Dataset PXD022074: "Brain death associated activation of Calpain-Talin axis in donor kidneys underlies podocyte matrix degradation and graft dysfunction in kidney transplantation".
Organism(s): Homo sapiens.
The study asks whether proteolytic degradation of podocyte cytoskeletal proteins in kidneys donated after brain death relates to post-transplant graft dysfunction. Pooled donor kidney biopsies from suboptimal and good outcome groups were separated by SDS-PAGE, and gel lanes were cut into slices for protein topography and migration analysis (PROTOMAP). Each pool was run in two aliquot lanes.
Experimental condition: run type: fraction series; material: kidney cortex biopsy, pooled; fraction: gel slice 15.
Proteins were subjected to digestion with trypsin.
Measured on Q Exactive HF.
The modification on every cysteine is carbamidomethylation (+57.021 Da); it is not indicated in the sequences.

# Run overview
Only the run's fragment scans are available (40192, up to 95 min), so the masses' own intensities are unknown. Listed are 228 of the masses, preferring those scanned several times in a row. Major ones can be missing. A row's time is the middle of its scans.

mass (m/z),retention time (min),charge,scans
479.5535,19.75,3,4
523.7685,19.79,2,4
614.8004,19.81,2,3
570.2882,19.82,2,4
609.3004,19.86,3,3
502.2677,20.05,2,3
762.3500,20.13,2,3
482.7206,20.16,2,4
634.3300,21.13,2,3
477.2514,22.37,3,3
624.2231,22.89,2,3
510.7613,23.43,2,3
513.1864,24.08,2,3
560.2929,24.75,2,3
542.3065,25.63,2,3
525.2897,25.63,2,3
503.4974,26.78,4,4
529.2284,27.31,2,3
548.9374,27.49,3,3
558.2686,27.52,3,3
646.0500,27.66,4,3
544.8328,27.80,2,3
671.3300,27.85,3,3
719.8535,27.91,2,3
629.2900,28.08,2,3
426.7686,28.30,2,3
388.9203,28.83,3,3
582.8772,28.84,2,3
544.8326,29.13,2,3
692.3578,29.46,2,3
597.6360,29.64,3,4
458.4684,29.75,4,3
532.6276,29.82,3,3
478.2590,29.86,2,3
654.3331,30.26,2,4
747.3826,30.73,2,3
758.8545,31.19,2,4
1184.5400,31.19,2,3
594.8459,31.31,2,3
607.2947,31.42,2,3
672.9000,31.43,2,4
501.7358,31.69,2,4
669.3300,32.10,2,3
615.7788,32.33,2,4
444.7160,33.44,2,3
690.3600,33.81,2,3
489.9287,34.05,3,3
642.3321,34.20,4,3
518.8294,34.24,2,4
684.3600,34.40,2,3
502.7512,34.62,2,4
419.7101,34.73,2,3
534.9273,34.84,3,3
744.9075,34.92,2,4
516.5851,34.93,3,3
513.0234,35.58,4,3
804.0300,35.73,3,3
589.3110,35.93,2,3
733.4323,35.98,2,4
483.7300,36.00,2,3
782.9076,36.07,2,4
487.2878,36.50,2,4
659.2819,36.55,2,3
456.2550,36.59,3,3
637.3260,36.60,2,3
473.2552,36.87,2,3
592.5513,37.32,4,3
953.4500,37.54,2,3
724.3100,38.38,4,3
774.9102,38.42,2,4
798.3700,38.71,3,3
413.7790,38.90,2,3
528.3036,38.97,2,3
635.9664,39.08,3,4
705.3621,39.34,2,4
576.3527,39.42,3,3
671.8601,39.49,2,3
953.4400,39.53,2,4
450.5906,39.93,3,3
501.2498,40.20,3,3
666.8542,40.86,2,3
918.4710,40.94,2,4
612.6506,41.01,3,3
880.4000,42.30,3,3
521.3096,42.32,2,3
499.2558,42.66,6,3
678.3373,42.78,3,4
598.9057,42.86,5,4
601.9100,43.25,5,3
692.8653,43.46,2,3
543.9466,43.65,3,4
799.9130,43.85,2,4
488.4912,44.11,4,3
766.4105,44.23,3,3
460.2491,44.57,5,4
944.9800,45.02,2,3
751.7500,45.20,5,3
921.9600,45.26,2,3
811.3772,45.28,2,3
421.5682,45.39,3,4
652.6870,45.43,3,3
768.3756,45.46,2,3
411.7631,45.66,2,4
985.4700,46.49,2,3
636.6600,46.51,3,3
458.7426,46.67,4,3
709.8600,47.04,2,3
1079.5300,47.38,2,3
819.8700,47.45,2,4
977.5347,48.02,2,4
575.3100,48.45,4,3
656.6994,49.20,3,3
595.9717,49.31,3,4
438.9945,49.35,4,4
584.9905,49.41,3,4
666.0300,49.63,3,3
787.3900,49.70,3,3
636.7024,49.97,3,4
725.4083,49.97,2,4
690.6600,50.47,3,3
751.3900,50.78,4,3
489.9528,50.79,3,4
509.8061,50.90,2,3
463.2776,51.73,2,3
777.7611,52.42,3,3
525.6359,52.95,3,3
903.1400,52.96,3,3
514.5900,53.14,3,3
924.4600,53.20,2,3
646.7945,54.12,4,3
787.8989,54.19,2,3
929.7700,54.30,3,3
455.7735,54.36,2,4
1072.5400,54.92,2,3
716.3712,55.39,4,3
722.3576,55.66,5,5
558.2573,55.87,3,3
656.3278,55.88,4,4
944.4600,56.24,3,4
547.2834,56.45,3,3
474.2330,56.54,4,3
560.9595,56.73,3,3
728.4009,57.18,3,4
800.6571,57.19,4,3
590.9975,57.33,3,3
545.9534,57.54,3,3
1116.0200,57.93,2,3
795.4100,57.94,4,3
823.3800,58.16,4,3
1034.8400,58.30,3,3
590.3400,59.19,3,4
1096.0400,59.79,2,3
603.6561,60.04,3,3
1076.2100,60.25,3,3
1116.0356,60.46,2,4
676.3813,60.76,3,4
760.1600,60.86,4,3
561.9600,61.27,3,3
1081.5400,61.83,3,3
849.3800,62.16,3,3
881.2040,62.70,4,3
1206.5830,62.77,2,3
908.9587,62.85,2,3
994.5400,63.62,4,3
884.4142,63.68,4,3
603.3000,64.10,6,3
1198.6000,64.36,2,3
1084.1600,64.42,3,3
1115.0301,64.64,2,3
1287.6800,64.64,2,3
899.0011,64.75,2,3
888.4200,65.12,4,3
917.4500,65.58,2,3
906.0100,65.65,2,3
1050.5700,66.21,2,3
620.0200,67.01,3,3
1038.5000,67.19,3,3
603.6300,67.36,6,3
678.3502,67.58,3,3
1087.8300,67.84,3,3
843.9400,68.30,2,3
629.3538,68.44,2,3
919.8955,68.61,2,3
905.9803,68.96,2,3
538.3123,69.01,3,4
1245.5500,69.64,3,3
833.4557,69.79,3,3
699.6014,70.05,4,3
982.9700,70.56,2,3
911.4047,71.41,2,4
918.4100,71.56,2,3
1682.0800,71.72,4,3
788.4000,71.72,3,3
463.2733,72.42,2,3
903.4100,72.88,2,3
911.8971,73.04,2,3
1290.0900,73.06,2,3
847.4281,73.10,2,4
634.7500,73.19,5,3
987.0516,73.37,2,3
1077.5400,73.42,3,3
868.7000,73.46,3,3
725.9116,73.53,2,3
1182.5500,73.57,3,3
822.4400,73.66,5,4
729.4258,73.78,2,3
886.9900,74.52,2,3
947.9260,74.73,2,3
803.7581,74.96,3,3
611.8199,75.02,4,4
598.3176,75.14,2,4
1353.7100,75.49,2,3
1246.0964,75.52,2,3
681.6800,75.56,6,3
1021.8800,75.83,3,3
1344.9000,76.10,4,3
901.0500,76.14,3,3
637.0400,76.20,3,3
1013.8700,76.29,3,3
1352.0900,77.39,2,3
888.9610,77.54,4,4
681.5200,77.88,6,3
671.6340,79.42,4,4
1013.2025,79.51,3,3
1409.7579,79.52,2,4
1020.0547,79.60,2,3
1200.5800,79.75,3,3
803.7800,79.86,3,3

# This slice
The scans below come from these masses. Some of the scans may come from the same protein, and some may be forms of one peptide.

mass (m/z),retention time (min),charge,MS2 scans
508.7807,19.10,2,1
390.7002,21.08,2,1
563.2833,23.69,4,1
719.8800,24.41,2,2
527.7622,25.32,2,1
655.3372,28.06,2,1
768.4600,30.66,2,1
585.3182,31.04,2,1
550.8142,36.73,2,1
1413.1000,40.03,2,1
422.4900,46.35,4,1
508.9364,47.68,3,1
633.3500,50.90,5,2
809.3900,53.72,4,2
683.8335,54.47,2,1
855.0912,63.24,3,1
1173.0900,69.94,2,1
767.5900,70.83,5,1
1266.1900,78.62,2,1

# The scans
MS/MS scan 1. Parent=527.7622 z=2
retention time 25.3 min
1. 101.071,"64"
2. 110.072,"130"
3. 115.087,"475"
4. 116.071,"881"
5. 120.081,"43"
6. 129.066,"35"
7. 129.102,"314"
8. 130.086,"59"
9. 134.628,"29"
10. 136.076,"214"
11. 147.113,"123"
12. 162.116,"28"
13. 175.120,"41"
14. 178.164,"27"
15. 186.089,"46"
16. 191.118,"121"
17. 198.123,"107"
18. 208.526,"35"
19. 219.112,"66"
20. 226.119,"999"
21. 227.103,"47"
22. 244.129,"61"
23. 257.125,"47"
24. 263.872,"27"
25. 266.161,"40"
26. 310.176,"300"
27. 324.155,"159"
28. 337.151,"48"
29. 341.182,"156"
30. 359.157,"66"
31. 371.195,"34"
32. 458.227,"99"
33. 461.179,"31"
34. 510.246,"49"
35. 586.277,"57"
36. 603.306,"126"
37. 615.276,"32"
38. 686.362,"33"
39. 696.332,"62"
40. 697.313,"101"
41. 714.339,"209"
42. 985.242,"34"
Fragment assignments:
mz,ion
101.071,imm(Q)
116.071,y1
129.066,int AG
186.089,int GQ
226.119,b2-H2O
227.103,b2-NH3
244.129,b2
257.125,int AGQ
324.155,y3-NH3
341.182,y3
359.157,b3
458.227,b4
586.277,b6
696.332,b7-H2O
697.313,b7-NH3
714.339,b7
Candidate: DKDVAGQPQP
Assignment confidence: 0.99
Protein: Large neutral amino acids transporter small subunit 2 (SLC7A8, Q9UHI5)

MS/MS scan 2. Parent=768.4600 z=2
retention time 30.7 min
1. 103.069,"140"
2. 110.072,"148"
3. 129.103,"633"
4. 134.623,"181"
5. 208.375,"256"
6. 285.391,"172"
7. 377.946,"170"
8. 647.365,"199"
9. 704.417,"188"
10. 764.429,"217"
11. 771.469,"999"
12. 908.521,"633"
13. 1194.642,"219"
Fragment assignments:
mz,ion
110.072,imm(H)
647.365,y12^2
764.429,b7
771.469,y7
908.521,y8
1194.642,y11
Candidate: KLVGTQHPLLTTAR via the M+1 peak
Assignment confidence: 0.90
Protein: All trans-polyprenyl-diphosphate synthase PDSS2 (PDSS2, Q86YH6)

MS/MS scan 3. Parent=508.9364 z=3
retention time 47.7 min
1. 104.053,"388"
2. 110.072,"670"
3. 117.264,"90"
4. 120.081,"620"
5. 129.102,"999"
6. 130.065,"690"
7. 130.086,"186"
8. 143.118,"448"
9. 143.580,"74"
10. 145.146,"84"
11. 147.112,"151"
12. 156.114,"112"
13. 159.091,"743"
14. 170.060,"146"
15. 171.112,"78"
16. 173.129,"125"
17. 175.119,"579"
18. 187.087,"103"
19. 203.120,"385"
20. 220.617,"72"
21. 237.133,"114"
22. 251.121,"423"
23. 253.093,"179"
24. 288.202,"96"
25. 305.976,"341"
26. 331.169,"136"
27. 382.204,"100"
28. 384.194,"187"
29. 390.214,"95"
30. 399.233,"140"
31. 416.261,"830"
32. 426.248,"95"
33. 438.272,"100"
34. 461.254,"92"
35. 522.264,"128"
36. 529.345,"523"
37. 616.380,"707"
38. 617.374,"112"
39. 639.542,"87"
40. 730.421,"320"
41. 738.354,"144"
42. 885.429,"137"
Fragment assignments:
mz,ion
110.072,imm(H)
143.118,a2
159.091,imm(W)
171.112,b2
175.119,y1
237.133,int VH
253.093,int HD
288.202,y2
399.233,y3-NH3
416.261,y3
522.264,b5
529.345,y4
616.380,y5
730.421,y6
Candidate: GLVHDSWNSLQLR
Assignment confidence: 0.99
Protein: All trans-polyprenyl-diphosphate synthase PDSS2 (PDSS2, Q86YH6)

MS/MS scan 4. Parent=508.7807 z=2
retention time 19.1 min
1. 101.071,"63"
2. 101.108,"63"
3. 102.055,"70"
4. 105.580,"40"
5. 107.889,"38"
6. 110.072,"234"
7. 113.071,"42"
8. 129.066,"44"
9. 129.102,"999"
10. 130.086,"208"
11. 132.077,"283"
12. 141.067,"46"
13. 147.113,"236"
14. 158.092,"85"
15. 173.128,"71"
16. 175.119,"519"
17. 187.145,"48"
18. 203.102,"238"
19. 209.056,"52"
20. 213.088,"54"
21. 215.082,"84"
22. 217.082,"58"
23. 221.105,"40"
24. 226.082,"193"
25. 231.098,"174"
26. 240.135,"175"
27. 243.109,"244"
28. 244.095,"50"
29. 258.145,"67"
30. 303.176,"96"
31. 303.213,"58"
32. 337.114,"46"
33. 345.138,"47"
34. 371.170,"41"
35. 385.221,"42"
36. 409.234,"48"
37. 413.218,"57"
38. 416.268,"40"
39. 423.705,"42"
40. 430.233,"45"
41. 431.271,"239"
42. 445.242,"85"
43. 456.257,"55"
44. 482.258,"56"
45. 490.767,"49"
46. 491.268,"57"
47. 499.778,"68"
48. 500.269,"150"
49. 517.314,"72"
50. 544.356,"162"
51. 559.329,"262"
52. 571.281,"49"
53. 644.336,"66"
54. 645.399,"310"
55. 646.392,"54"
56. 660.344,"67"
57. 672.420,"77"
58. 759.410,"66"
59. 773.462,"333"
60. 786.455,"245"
Fragment assignments:
mz,ion
101.071,imm(Q)
101.108,imm(K)
102.055,imm(E)
158.092,y1-NH3
175.119,y1
203.102,a2
213.088,b2-H2O
231.098,b2
303.176,y2
345.138,b3
385.221,y6-NH3^2
499.778,p-H2O^2
500.269,p-NH3^2
559.329,y4
672.420,y5
786.455,y6
Candidate: TENLKQQR
Assignment confidence: 0.90
Protein: Syntaxin-5 (STX5, Q13190)

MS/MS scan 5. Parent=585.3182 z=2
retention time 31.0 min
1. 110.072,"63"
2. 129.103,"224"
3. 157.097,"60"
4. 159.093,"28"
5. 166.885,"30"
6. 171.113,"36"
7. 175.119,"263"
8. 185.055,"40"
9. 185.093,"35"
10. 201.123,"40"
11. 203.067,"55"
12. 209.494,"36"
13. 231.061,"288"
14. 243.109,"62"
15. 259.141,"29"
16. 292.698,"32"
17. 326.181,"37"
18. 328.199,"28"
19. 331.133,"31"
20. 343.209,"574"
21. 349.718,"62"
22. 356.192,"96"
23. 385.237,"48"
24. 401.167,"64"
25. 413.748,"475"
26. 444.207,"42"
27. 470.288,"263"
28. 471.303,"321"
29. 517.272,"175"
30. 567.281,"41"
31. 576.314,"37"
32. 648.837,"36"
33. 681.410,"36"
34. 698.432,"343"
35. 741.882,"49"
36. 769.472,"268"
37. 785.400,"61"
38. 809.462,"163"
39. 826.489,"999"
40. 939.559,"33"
Fragment assignments:
mz,ion
171.113,int IG
175.119,y1
203.067,a2
231.061,b2
243.109,int GAN
292.698,y5^2
326.181,y3-NH3
343.209,y3
349.718,y6^2
356.192,int IGAN
385.237,y7^2
401.167,b4
413.748,y8^2
470.288,y9^2
471.303,y4
576.314,p-H2O^2
681.410,y6-NH3
698.432,y6
769.472,y7
809.462,y8-NH3
826.489,y8
Candidate: DDIGANLKPAR
Assignment confidence: 0.99
Protein: Bifunctional epoxide hydrolase 2 (EPHX2, P34913)

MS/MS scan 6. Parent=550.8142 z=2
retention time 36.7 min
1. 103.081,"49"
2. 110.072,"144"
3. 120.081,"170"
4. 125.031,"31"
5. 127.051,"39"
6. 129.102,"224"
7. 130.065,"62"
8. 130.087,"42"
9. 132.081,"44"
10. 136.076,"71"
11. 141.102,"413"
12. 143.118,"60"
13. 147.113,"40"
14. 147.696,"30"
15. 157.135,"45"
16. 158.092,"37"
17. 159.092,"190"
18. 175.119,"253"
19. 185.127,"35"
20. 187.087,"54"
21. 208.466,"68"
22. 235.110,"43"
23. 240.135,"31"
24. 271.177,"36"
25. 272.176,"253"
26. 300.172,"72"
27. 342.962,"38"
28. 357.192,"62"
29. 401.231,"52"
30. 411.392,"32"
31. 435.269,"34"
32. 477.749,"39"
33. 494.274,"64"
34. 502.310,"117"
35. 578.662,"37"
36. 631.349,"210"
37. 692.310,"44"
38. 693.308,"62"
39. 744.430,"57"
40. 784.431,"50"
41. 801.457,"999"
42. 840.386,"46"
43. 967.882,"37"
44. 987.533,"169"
Fragment assignments:
mz,ion
158.092,y1-NH3
159.092,imm(W)
175.119,y1
272.176,a2
300.172,b2
357.192,b3
401.231,y7^2
494.274,y8^2
502.310,y4
631.349,y5
744.430,y6
784.431,y7-NH3
801.457,y7
987.533,y8
Candidate: LWGLEAQKR
Assignment confidence: 0.99
Protein: SUMO-activating enzyme subunit 1 (SAE1, Q9UBE0)

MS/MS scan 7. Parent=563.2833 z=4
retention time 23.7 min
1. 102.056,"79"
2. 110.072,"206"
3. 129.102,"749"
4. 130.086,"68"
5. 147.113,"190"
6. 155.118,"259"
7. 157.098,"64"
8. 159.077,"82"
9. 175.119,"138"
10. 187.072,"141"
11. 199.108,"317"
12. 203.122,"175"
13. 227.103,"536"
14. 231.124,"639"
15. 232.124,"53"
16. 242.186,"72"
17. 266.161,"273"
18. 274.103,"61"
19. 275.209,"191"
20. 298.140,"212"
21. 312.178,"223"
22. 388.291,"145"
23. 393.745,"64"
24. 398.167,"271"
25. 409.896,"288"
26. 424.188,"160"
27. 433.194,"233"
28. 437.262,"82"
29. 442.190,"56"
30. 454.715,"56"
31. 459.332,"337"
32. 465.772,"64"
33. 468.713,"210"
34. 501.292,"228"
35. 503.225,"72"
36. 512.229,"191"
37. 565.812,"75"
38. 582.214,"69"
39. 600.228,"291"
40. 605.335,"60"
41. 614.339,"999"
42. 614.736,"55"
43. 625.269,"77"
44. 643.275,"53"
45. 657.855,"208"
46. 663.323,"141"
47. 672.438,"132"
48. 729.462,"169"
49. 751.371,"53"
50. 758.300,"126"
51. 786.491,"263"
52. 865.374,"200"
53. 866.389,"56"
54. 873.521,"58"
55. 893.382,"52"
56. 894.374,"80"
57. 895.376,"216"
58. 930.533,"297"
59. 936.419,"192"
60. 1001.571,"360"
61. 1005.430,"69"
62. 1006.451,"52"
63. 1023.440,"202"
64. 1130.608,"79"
Fragment assignments:
mz,ion
102.056,imm(E)
110.072,imm(H)
129.102,y1-H2O
130.086,y1-NH3
147.113,y1
157.098,int GV
159.077,int AS
187.072,int GE
199.108,int PE-CO
227.103,int PE
242.186,int LK
266.161,b2
274.103,int GES
275.209,y2
298.140,int PEA
388.291,y3
393.745,y9^2
398.167,int PGGGE
409.896,y14^3
424.188,b9-H2O^2
433.194,b9^2
437.262,y10^2
442.190,int PEAGS
459.332,y4
465.772,y11^2
468.713,b10^2
501.292,y12^2
503.225,b11-H2O^2
512.229,b11^2
565.812,y13^2
605.335,y14-H2O^2
614.339,y14^2
625.269,b13^2
657.855,y15^2
663.323,b7
672.438,y7
729.462,y8
786.491,y9
865.374,b9
873.521,y10
930.533,y11
936.419,b10
1001.571,y12
1005.430,b11-H2O
1023.440,b11
1130.608,y13
Candidate: KHPGGGESDASPEAGSGGGGVALKK
Assignment confidence: 0.99
Protein: Large neutral amino acids transporter small subunit 2 (SLC7A8, Q9UHI5)

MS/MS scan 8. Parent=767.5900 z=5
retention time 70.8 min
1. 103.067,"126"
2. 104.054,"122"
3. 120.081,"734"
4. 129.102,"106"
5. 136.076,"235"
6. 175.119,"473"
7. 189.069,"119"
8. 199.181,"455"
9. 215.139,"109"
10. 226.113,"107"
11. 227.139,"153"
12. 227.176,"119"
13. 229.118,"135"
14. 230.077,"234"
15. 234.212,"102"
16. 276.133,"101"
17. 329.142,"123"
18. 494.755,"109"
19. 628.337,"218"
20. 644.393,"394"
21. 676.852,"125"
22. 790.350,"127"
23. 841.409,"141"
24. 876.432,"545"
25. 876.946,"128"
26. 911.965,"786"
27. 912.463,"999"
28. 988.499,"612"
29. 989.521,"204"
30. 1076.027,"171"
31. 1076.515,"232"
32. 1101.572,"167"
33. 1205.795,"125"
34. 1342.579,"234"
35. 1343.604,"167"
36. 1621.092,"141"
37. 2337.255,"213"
Fragment assignments:
mz,ion
104.054,imm(M)
120.081,imm(F)
175.119,y1
189.069,b2
199.181,int IL-CO
227.176,int IL
229.118,int ID
230.077,int DN
329.142,int DNV
494.755,y8^2
644.393,y5
676.852,y11^2
876.432,y15^2
911.965,y16^2
912.463,y16^2 M+1
988.499,y8
1076.027,y19^2
1076.515,b20^2
1101.572,y9
1342.579,b12
Candidate: MGIDSSDKVDFFILLDNVAAEQAHNLPSCPMLKR via the M+2 peak
Assignment confidence: 0.80
Alternative assignments: MGIDSSDKVDFFILLDN[+0.9840]VAAEQAHNLPSCPMLKR via the M+1 peak (prob. 0.10)
Deamidation and a 13C precursor both add about 1 Da.
Protein: Lysophosphatidic acid phosphatase type 6 (ACP6, Q9NPH0)

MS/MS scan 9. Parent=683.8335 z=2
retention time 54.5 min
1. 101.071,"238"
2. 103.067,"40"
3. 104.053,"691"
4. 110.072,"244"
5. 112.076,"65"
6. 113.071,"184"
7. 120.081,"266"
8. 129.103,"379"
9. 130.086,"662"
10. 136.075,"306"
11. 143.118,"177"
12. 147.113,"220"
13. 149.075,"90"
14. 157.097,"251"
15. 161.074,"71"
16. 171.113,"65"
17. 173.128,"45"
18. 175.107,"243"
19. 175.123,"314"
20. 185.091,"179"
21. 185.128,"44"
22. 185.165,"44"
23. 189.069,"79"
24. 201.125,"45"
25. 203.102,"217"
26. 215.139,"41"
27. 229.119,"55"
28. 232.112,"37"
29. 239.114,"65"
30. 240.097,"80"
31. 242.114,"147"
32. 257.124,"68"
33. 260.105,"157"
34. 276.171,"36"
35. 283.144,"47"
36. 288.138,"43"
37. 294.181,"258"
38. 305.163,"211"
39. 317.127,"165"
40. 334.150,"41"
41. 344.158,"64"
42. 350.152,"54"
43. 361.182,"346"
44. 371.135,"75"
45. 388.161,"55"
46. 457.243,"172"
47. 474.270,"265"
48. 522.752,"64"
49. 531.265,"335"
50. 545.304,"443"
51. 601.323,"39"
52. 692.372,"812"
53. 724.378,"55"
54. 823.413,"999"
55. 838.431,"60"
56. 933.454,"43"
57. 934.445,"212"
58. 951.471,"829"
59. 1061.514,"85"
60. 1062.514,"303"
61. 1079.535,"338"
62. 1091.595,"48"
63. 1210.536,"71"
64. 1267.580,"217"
Fragment assignments:
mz,ion
101.071,imm(Q)
104.053,imm(M)
120.081,imm(F)
129.103,a2
143.118,int LG-CO
157.097,b2
161.074,int GM-CO
171.113,int LG
185.128,int AL
189.069,int GM
232.112,int MQ-CO
257.124,int QQ
260.105,int MQ
288.138,b3
317.127,int GMQ
344.158,y3-NH3
350.152,int MFA
361.182,y3
457.243,y4-NH3
474.270,y4
531.265,y9-H2O^2
545.304,y5
692.372,y6
823.413,y7
933.454,y8-H2O
934.445,y8-NH3
951.471,y8
1061.514,y9-H2O
1079.535,y9
Candidate: VGMQQMFALGER
Assignment confidence: 0.99
Protein: Lysophosphatidic acid phosphatase type 6 (ACP6, Q9NPH0)

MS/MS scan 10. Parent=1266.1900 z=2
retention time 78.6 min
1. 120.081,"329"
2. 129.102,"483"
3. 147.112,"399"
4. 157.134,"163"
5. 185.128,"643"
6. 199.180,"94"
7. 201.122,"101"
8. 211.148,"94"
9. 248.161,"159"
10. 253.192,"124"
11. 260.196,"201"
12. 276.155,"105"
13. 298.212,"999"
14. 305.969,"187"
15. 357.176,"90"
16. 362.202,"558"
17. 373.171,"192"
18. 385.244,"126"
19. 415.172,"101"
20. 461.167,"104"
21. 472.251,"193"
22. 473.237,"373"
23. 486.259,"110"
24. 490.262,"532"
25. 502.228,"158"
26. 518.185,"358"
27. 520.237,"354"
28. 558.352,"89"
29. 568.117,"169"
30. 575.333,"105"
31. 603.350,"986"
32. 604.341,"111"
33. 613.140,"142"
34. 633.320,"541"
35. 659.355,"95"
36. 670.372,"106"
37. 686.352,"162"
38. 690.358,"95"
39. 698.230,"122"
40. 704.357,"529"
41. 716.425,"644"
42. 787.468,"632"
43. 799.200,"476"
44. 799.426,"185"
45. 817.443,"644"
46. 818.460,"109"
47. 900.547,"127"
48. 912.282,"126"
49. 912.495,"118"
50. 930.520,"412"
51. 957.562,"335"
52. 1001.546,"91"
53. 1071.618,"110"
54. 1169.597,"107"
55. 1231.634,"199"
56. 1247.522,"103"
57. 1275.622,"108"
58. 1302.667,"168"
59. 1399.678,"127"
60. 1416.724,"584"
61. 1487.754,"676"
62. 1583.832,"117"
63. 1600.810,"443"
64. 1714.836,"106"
Fragment assignments:
mz,ion
120.081,imm(F)
129.102,y1-H2O
147.112,y1
157.134,a2
185.128,b2
201.122,int LS
248.161,y2
298.212,b3
362.202,y3
373.171,int LSGD
385.244,int AILS
472.251,y4-H2O
473.237,y4-NH3
490.262,y4
603.350,y5
670.372,b7
716.425,y6
787.468,y7
799.426,b8-H2O
817.443,b8
900.547,y8
930.520,b9
957.562,y9
1071.618,y10
1231.634,y11
1302.667,y12
1399.678,y13-NH3
1416.724,y13
1487.754,y14
1583.832,y15-NH3
Candidate: IAILSGDFLLANACNGLALLQNTK via the M+1 peak
Assignment confidence: 0.99
Protein: All trans-polyprenyl-diphosphate synthase PDSS2 (PDSS2, Q86YH6)

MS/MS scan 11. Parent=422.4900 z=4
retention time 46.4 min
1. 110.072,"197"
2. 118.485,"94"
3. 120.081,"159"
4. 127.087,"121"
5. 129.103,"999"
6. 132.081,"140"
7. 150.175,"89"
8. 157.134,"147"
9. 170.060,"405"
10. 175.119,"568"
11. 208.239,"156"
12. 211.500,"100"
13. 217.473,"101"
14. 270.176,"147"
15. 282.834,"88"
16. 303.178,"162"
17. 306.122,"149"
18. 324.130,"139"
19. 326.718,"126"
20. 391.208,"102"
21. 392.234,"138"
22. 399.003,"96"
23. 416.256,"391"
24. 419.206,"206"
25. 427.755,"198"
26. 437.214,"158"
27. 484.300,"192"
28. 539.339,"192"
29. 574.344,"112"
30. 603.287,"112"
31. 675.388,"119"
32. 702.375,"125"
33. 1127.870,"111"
Fragment assignments:
mz,ion
110.072,imm(H)
175.119,y1
270.176,y4^2
306.122,b3-H2O
324.130,b3
326.718,y5^2
392.234,y6^2
419.206,b4-H2O
427.755,y7^2
437.214,b4
484.300,y8^2
539.339,y4
603.287,b6-H2O
Candidate: EGHLPSVLAMIHVKR
Assignment confidence: 0.90
Protein: Large neutral amino acids transporter small subunit 2 (SLC7A8, Q9UHI5)

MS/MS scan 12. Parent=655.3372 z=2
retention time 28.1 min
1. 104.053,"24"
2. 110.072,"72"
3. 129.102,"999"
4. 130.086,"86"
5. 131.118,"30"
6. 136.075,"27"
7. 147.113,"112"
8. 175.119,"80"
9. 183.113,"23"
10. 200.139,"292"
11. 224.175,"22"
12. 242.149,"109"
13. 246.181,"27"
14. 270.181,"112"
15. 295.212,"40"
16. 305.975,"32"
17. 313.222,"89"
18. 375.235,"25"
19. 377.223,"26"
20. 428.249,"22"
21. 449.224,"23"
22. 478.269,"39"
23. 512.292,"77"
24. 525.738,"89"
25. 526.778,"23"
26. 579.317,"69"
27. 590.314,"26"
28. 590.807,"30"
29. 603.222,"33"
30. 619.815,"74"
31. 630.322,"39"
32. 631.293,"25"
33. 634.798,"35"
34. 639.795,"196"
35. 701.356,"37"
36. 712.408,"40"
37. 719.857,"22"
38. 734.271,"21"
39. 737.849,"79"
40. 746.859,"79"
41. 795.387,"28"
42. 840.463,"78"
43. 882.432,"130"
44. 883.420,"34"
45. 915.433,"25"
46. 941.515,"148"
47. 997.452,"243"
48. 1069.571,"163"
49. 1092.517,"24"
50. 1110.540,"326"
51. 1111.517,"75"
Fragment assignments:
mz,ion
104.053,imm(M)
129.102,y1-H2O
130.086,y1-NH3
147.113,y1
183.113,b2-NH3
200.139,b2
246.181,y2
295.212,b3-H2O
313.222,b3
377.223,y3
428.249,b4
478.269,y4
579.317,y5
619.815,y11^2
795.387,y7
882.432,y8
915.433,b9-H2O
997.452,y9
1092.517,y10-H2O
1110.540,y10
Candidate: AKLDSSETTMVK
Assignment confidence: 0.99
Protein: SUMO-activating enzyme subunit 1 (SAE1, Q9UBE0)
Likely co-fragmented peptide: LQQTQSLHSLR (2+), giving y1 175.119, b2 242.149, y3 375.235, y4 512.292, y6 712.408, y7 840.463, y8 941.515, y9 1069.571

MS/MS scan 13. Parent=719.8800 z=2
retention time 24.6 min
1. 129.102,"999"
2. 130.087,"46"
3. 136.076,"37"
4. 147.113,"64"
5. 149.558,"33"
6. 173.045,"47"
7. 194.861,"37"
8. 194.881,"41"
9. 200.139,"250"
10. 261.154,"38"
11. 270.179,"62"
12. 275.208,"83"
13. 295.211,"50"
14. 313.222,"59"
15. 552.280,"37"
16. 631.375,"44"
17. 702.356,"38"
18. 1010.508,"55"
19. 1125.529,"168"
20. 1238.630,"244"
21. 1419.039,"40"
Fragment assignments:
mz,ion
129.102,y1-H2O
130.087,y1-NH3
147.113,y1
200.139,b2
275.208,y2
295.211,b3-H2O
313.222,b3
1010.508,y9
1125.529,y10
1238.630,y11
Candidate: AKLDSSETTMVKK via the M+1 peak
Assignment confidence: 0.90
Protein: SUMO-activating enzyme subunit 1 (SAE1, Q9UBE0)

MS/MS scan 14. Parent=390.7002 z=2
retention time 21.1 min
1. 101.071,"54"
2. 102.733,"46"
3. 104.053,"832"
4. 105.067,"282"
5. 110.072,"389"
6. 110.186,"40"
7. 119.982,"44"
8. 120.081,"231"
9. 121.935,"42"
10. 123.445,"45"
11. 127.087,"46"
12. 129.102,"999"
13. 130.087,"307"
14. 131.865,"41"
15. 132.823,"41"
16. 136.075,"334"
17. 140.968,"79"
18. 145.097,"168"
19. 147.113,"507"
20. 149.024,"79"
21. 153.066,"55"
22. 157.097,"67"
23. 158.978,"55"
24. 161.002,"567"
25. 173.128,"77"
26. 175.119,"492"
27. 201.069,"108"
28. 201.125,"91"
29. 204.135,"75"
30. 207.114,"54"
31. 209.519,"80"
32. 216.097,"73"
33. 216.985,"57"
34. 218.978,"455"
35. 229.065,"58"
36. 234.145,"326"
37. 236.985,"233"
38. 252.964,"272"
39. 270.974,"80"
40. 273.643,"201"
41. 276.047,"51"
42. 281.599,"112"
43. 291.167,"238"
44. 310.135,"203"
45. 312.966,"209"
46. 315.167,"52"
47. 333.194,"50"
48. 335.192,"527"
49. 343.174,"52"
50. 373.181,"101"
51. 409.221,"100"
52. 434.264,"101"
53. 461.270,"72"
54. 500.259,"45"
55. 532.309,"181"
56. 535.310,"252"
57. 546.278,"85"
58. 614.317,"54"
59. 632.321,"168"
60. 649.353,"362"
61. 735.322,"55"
Fragment assignments:
mz,ion
104.053,imm(M)
129.102,y1-H2O
130.087,y1-NH3
147.113,y1
229.065,b2-NH3
234.145,y2
315.167,int NTV
335.192,y3
434.264,y4
535.310,y5
632.321,y6-NH3
649.353,y6
Candidate: MNTVTSK
Assignment confidence: 0.99
Protein: V-type proton ATPase subunit C 2 (ATP6V1C2, Q8NEY4)

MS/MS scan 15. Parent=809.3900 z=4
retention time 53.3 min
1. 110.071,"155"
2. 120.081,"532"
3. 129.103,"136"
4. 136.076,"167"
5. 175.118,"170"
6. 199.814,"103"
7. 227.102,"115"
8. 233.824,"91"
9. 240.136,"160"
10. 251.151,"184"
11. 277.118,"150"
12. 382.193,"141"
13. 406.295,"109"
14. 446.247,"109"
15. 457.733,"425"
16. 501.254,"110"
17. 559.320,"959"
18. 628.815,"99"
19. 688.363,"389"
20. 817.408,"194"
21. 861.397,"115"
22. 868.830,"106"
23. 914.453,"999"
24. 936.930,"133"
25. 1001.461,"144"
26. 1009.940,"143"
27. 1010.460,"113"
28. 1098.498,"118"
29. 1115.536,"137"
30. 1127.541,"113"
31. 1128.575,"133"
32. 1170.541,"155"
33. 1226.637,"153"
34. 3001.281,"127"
Fragment assignments:
mz,ion
110.071,imm(H)
120.081,imm(F)
175.118,y1
227.102,int PE
457.733,y8^2
501.254,y9^2
559.320,y5
688.363,y6
817.408,y7
914.453,y8
1001.461,b19-NH3^2
1098.498,y10-NH3
1115.536,y10
Candidate: ASDESVLSMHKVCEAGGLFVNSPEEPSLSR via the M+2 peak
Assignment confidence: 0.60
Protein: Bifunctional epoxide hydrolase 2 (EPHX2, P34913), if the peptide is right

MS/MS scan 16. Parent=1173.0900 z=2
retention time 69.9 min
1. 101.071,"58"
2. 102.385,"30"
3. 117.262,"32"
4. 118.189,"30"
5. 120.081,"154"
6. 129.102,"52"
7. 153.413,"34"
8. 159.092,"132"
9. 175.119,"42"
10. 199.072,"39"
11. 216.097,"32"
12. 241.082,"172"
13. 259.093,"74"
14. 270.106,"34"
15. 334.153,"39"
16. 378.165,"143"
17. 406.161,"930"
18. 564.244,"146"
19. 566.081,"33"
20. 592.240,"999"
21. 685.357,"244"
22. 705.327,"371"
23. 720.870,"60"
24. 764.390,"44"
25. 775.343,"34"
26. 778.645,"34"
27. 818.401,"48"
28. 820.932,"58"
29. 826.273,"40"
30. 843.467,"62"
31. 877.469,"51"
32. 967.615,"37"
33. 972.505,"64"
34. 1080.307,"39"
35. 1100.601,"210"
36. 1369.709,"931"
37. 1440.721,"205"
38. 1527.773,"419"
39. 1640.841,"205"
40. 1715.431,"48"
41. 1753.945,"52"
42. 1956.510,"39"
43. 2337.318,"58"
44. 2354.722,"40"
Fragment assignments:
mz,ion
101.071,imm(Q)
120.081,imm(F)
159.092,imm(W)
175.119,y1
241.082,b2-H2O
259.093,b2
270.106,int PGD
334.153,int FW
378.165,a3
406.161,b3
564.244,a4
592.240,b4
685.357,y12^2
705.327,b5
720.870,y13^2
764.390,y14^2
818.401,b6
820.932,y15^2
843.467,y7
877.469,y16^2
972.505,y8
1100.601,y9
1369.709,y12
1440.721,y13
1527.773,y14
1640.841,y15
1753.945,y16
Candidate: [+42.0106]-SEFWLISAPGDKENLQALER
Assignment confidence: 0.99
Protein: V-type proton ATPase subunit C 2 (ATP6V1C2, Q8NEY4)

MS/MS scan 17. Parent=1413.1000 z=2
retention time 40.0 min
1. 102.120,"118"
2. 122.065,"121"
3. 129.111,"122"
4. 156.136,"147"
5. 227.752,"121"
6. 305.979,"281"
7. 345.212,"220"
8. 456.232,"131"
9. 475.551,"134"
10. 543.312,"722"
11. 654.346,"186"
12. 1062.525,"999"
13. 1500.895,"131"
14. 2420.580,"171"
Fragment assignments:
mz,ion
345.212,y3
543.312,y5
654.346,y6-NH3
1062.525,y9
Candidate: GSGTEEANEDMEEQQQPMYQPTPTK
Assignment confidence: 0.60
Protein: Large neutral amino acids transporter small subunit 2 (SLC7A8, Q9UHI5), if the peptide is right

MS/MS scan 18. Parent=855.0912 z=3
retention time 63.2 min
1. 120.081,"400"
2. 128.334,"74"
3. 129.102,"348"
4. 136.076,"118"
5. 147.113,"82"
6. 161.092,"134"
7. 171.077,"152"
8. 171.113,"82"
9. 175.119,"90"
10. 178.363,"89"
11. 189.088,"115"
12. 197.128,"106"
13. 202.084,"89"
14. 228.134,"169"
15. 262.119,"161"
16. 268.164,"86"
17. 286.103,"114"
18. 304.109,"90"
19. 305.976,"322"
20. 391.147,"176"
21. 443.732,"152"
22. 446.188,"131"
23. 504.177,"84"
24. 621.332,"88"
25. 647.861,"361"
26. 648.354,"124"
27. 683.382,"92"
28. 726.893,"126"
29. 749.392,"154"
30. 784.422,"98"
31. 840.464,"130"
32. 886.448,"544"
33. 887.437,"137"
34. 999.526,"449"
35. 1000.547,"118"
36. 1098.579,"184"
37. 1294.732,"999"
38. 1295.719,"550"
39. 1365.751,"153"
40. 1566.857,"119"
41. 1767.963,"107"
Fragment assignments:
mz,ion
120.081,imm(F)
161.092,a2
171.077,b2-H2O
171.113,int LG
175.119,y1
189.088,b2
197.128,int PV
202.084,int NS
228.134,int NL
262.119,int FN
268.164,int APV
286.103,b3-H2O
304.109,b3
391.147,b4
443.732,y7^2
504.177,b5-H2O
621.332,y5
647.861,y11^2
683.382,y12^2
726.893,y13^2
749.392,y6
840.464,y15^2
886.448,y7
999.526,y8
1294.732,y11
1365.751,y12
1566.857,y14
Candidate: TSDSMTFNLNSAPVVLHQEFLGR
Assignment confidence: 0.99
Protein: All trans-polyprenyl-diphosphate synthase PDSS2 (PDSS2, Q86YH6)

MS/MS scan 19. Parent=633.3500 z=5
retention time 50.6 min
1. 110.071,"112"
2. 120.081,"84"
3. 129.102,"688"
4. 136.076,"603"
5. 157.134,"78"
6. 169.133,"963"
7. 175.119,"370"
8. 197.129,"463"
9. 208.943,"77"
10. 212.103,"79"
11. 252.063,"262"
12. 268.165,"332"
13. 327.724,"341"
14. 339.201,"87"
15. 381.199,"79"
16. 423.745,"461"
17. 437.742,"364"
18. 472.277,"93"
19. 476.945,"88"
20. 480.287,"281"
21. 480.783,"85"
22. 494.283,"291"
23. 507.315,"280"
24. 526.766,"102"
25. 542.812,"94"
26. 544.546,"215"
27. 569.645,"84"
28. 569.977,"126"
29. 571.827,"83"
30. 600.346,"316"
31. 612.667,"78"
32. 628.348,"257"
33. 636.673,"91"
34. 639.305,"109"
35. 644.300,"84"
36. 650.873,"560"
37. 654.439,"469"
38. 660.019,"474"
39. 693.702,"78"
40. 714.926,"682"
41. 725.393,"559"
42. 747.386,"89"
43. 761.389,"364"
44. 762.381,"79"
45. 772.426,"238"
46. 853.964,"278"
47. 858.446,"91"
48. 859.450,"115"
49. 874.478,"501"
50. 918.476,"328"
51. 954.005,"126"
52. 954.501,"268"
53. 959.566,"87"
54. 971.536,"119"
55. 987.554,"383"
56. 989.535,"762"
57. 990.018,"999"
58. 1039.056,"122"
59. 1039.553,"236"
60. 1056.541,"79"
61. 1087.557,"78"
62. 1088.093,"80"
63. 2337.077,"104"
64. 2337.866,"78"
Fragment assignments: none
Candidate: no peptide assigned

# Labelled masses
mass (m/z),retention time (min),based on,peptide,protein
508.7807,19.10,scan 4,TENLKQQR,STX5
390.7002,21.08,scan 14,MNTVTSK,ATP6V1C2
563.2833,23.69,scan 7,KHPGGGESDASPEAGSGGGGVALKK,SLC7A8
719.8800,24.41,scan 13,AKLDSSETTMVKK via the M+1 peak,SAE1
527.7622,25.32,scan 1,DKDVAGQPQP,SLC7A8
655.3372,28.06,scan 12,AKLDSSETTMVK,SAE1
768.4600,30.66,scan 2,KLVGTQHPLLTTAR via the M+1 peak,PDSS2
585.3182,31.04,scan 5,DDIGANLKPAR,EPHX2
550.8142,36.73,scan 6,LWGLEAQKR,SAE1
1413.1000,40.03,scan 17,GSGTEEANEDMEEQQQPMYQPTPTK (uncertain),"SLC7A8, if the peptide is right"
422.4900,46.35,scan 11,EGHLPSVLAMIHVKR,SLC7A8
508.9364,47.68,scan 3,GLVHDSWNSLQLR,PDSS2
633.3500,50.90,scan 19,unknown,-
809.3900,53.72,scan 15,ASDESVLSMHKVCEAGGLFVNSPEEPSLSR via the M+2 peak (uncertain),"EPHX2, if the peptide is right"
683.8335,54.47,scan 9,VGMQQMFALGER,ACP6
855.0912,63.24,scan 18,TSDSMTFNLNSAPVVLHQEFLGR,PDSS2
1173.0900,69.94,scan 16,[+42.0106]-SEFWLISAPGDKENLQALER,ATP6V1C2
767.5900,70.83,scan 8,MGIDSSDKVDFFILLDNVAAEQAHNLPSCPMLKR via the M+2 peak (uncertain),ACP6
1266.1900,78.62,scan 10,IAILSGDFLLANACNGLALLQNTK via the M+1 peak,PDSS2

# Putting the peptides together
- Scans 1, 7 and 11: 3 peptides of Large neutral amino acids transporter small subunit 2 (SLC7A8, Q9UHI5). These scans cover residues 14-38, 347-361 and 526-535 of its 535 residues. Scan 17 may belong here too.
- Scans 2, 3, 10 and 18: 4 peptides of All trans-polyprenyl-diphosphate synthase PDSS2 (PDSS2, Q86YH6). These scans cover residues 86-112, 187-210 and 305-327 of its 399 residues.
- Scans 6, 12 and 13: 3 peptides of SUMO-activating enzyme subunit 1 (SAE1, Q9UBE0). These scans cover residues 25-33 and 197-209 of its 346 residues.
- Scans 8 and 9: 2 peptides of Lysophosphatidic acid phosphatase type 6 (ACP6, Q9NPH0). These scans cover residues 127-138 and 239-272 of its 428 residues.
- Scans 14 and 16: 2 peptides of V-type proton ATPase subunit C 2 (ATP6V1C2, Q8NEY4). These scans cover residues 2-28 of its 427 residues.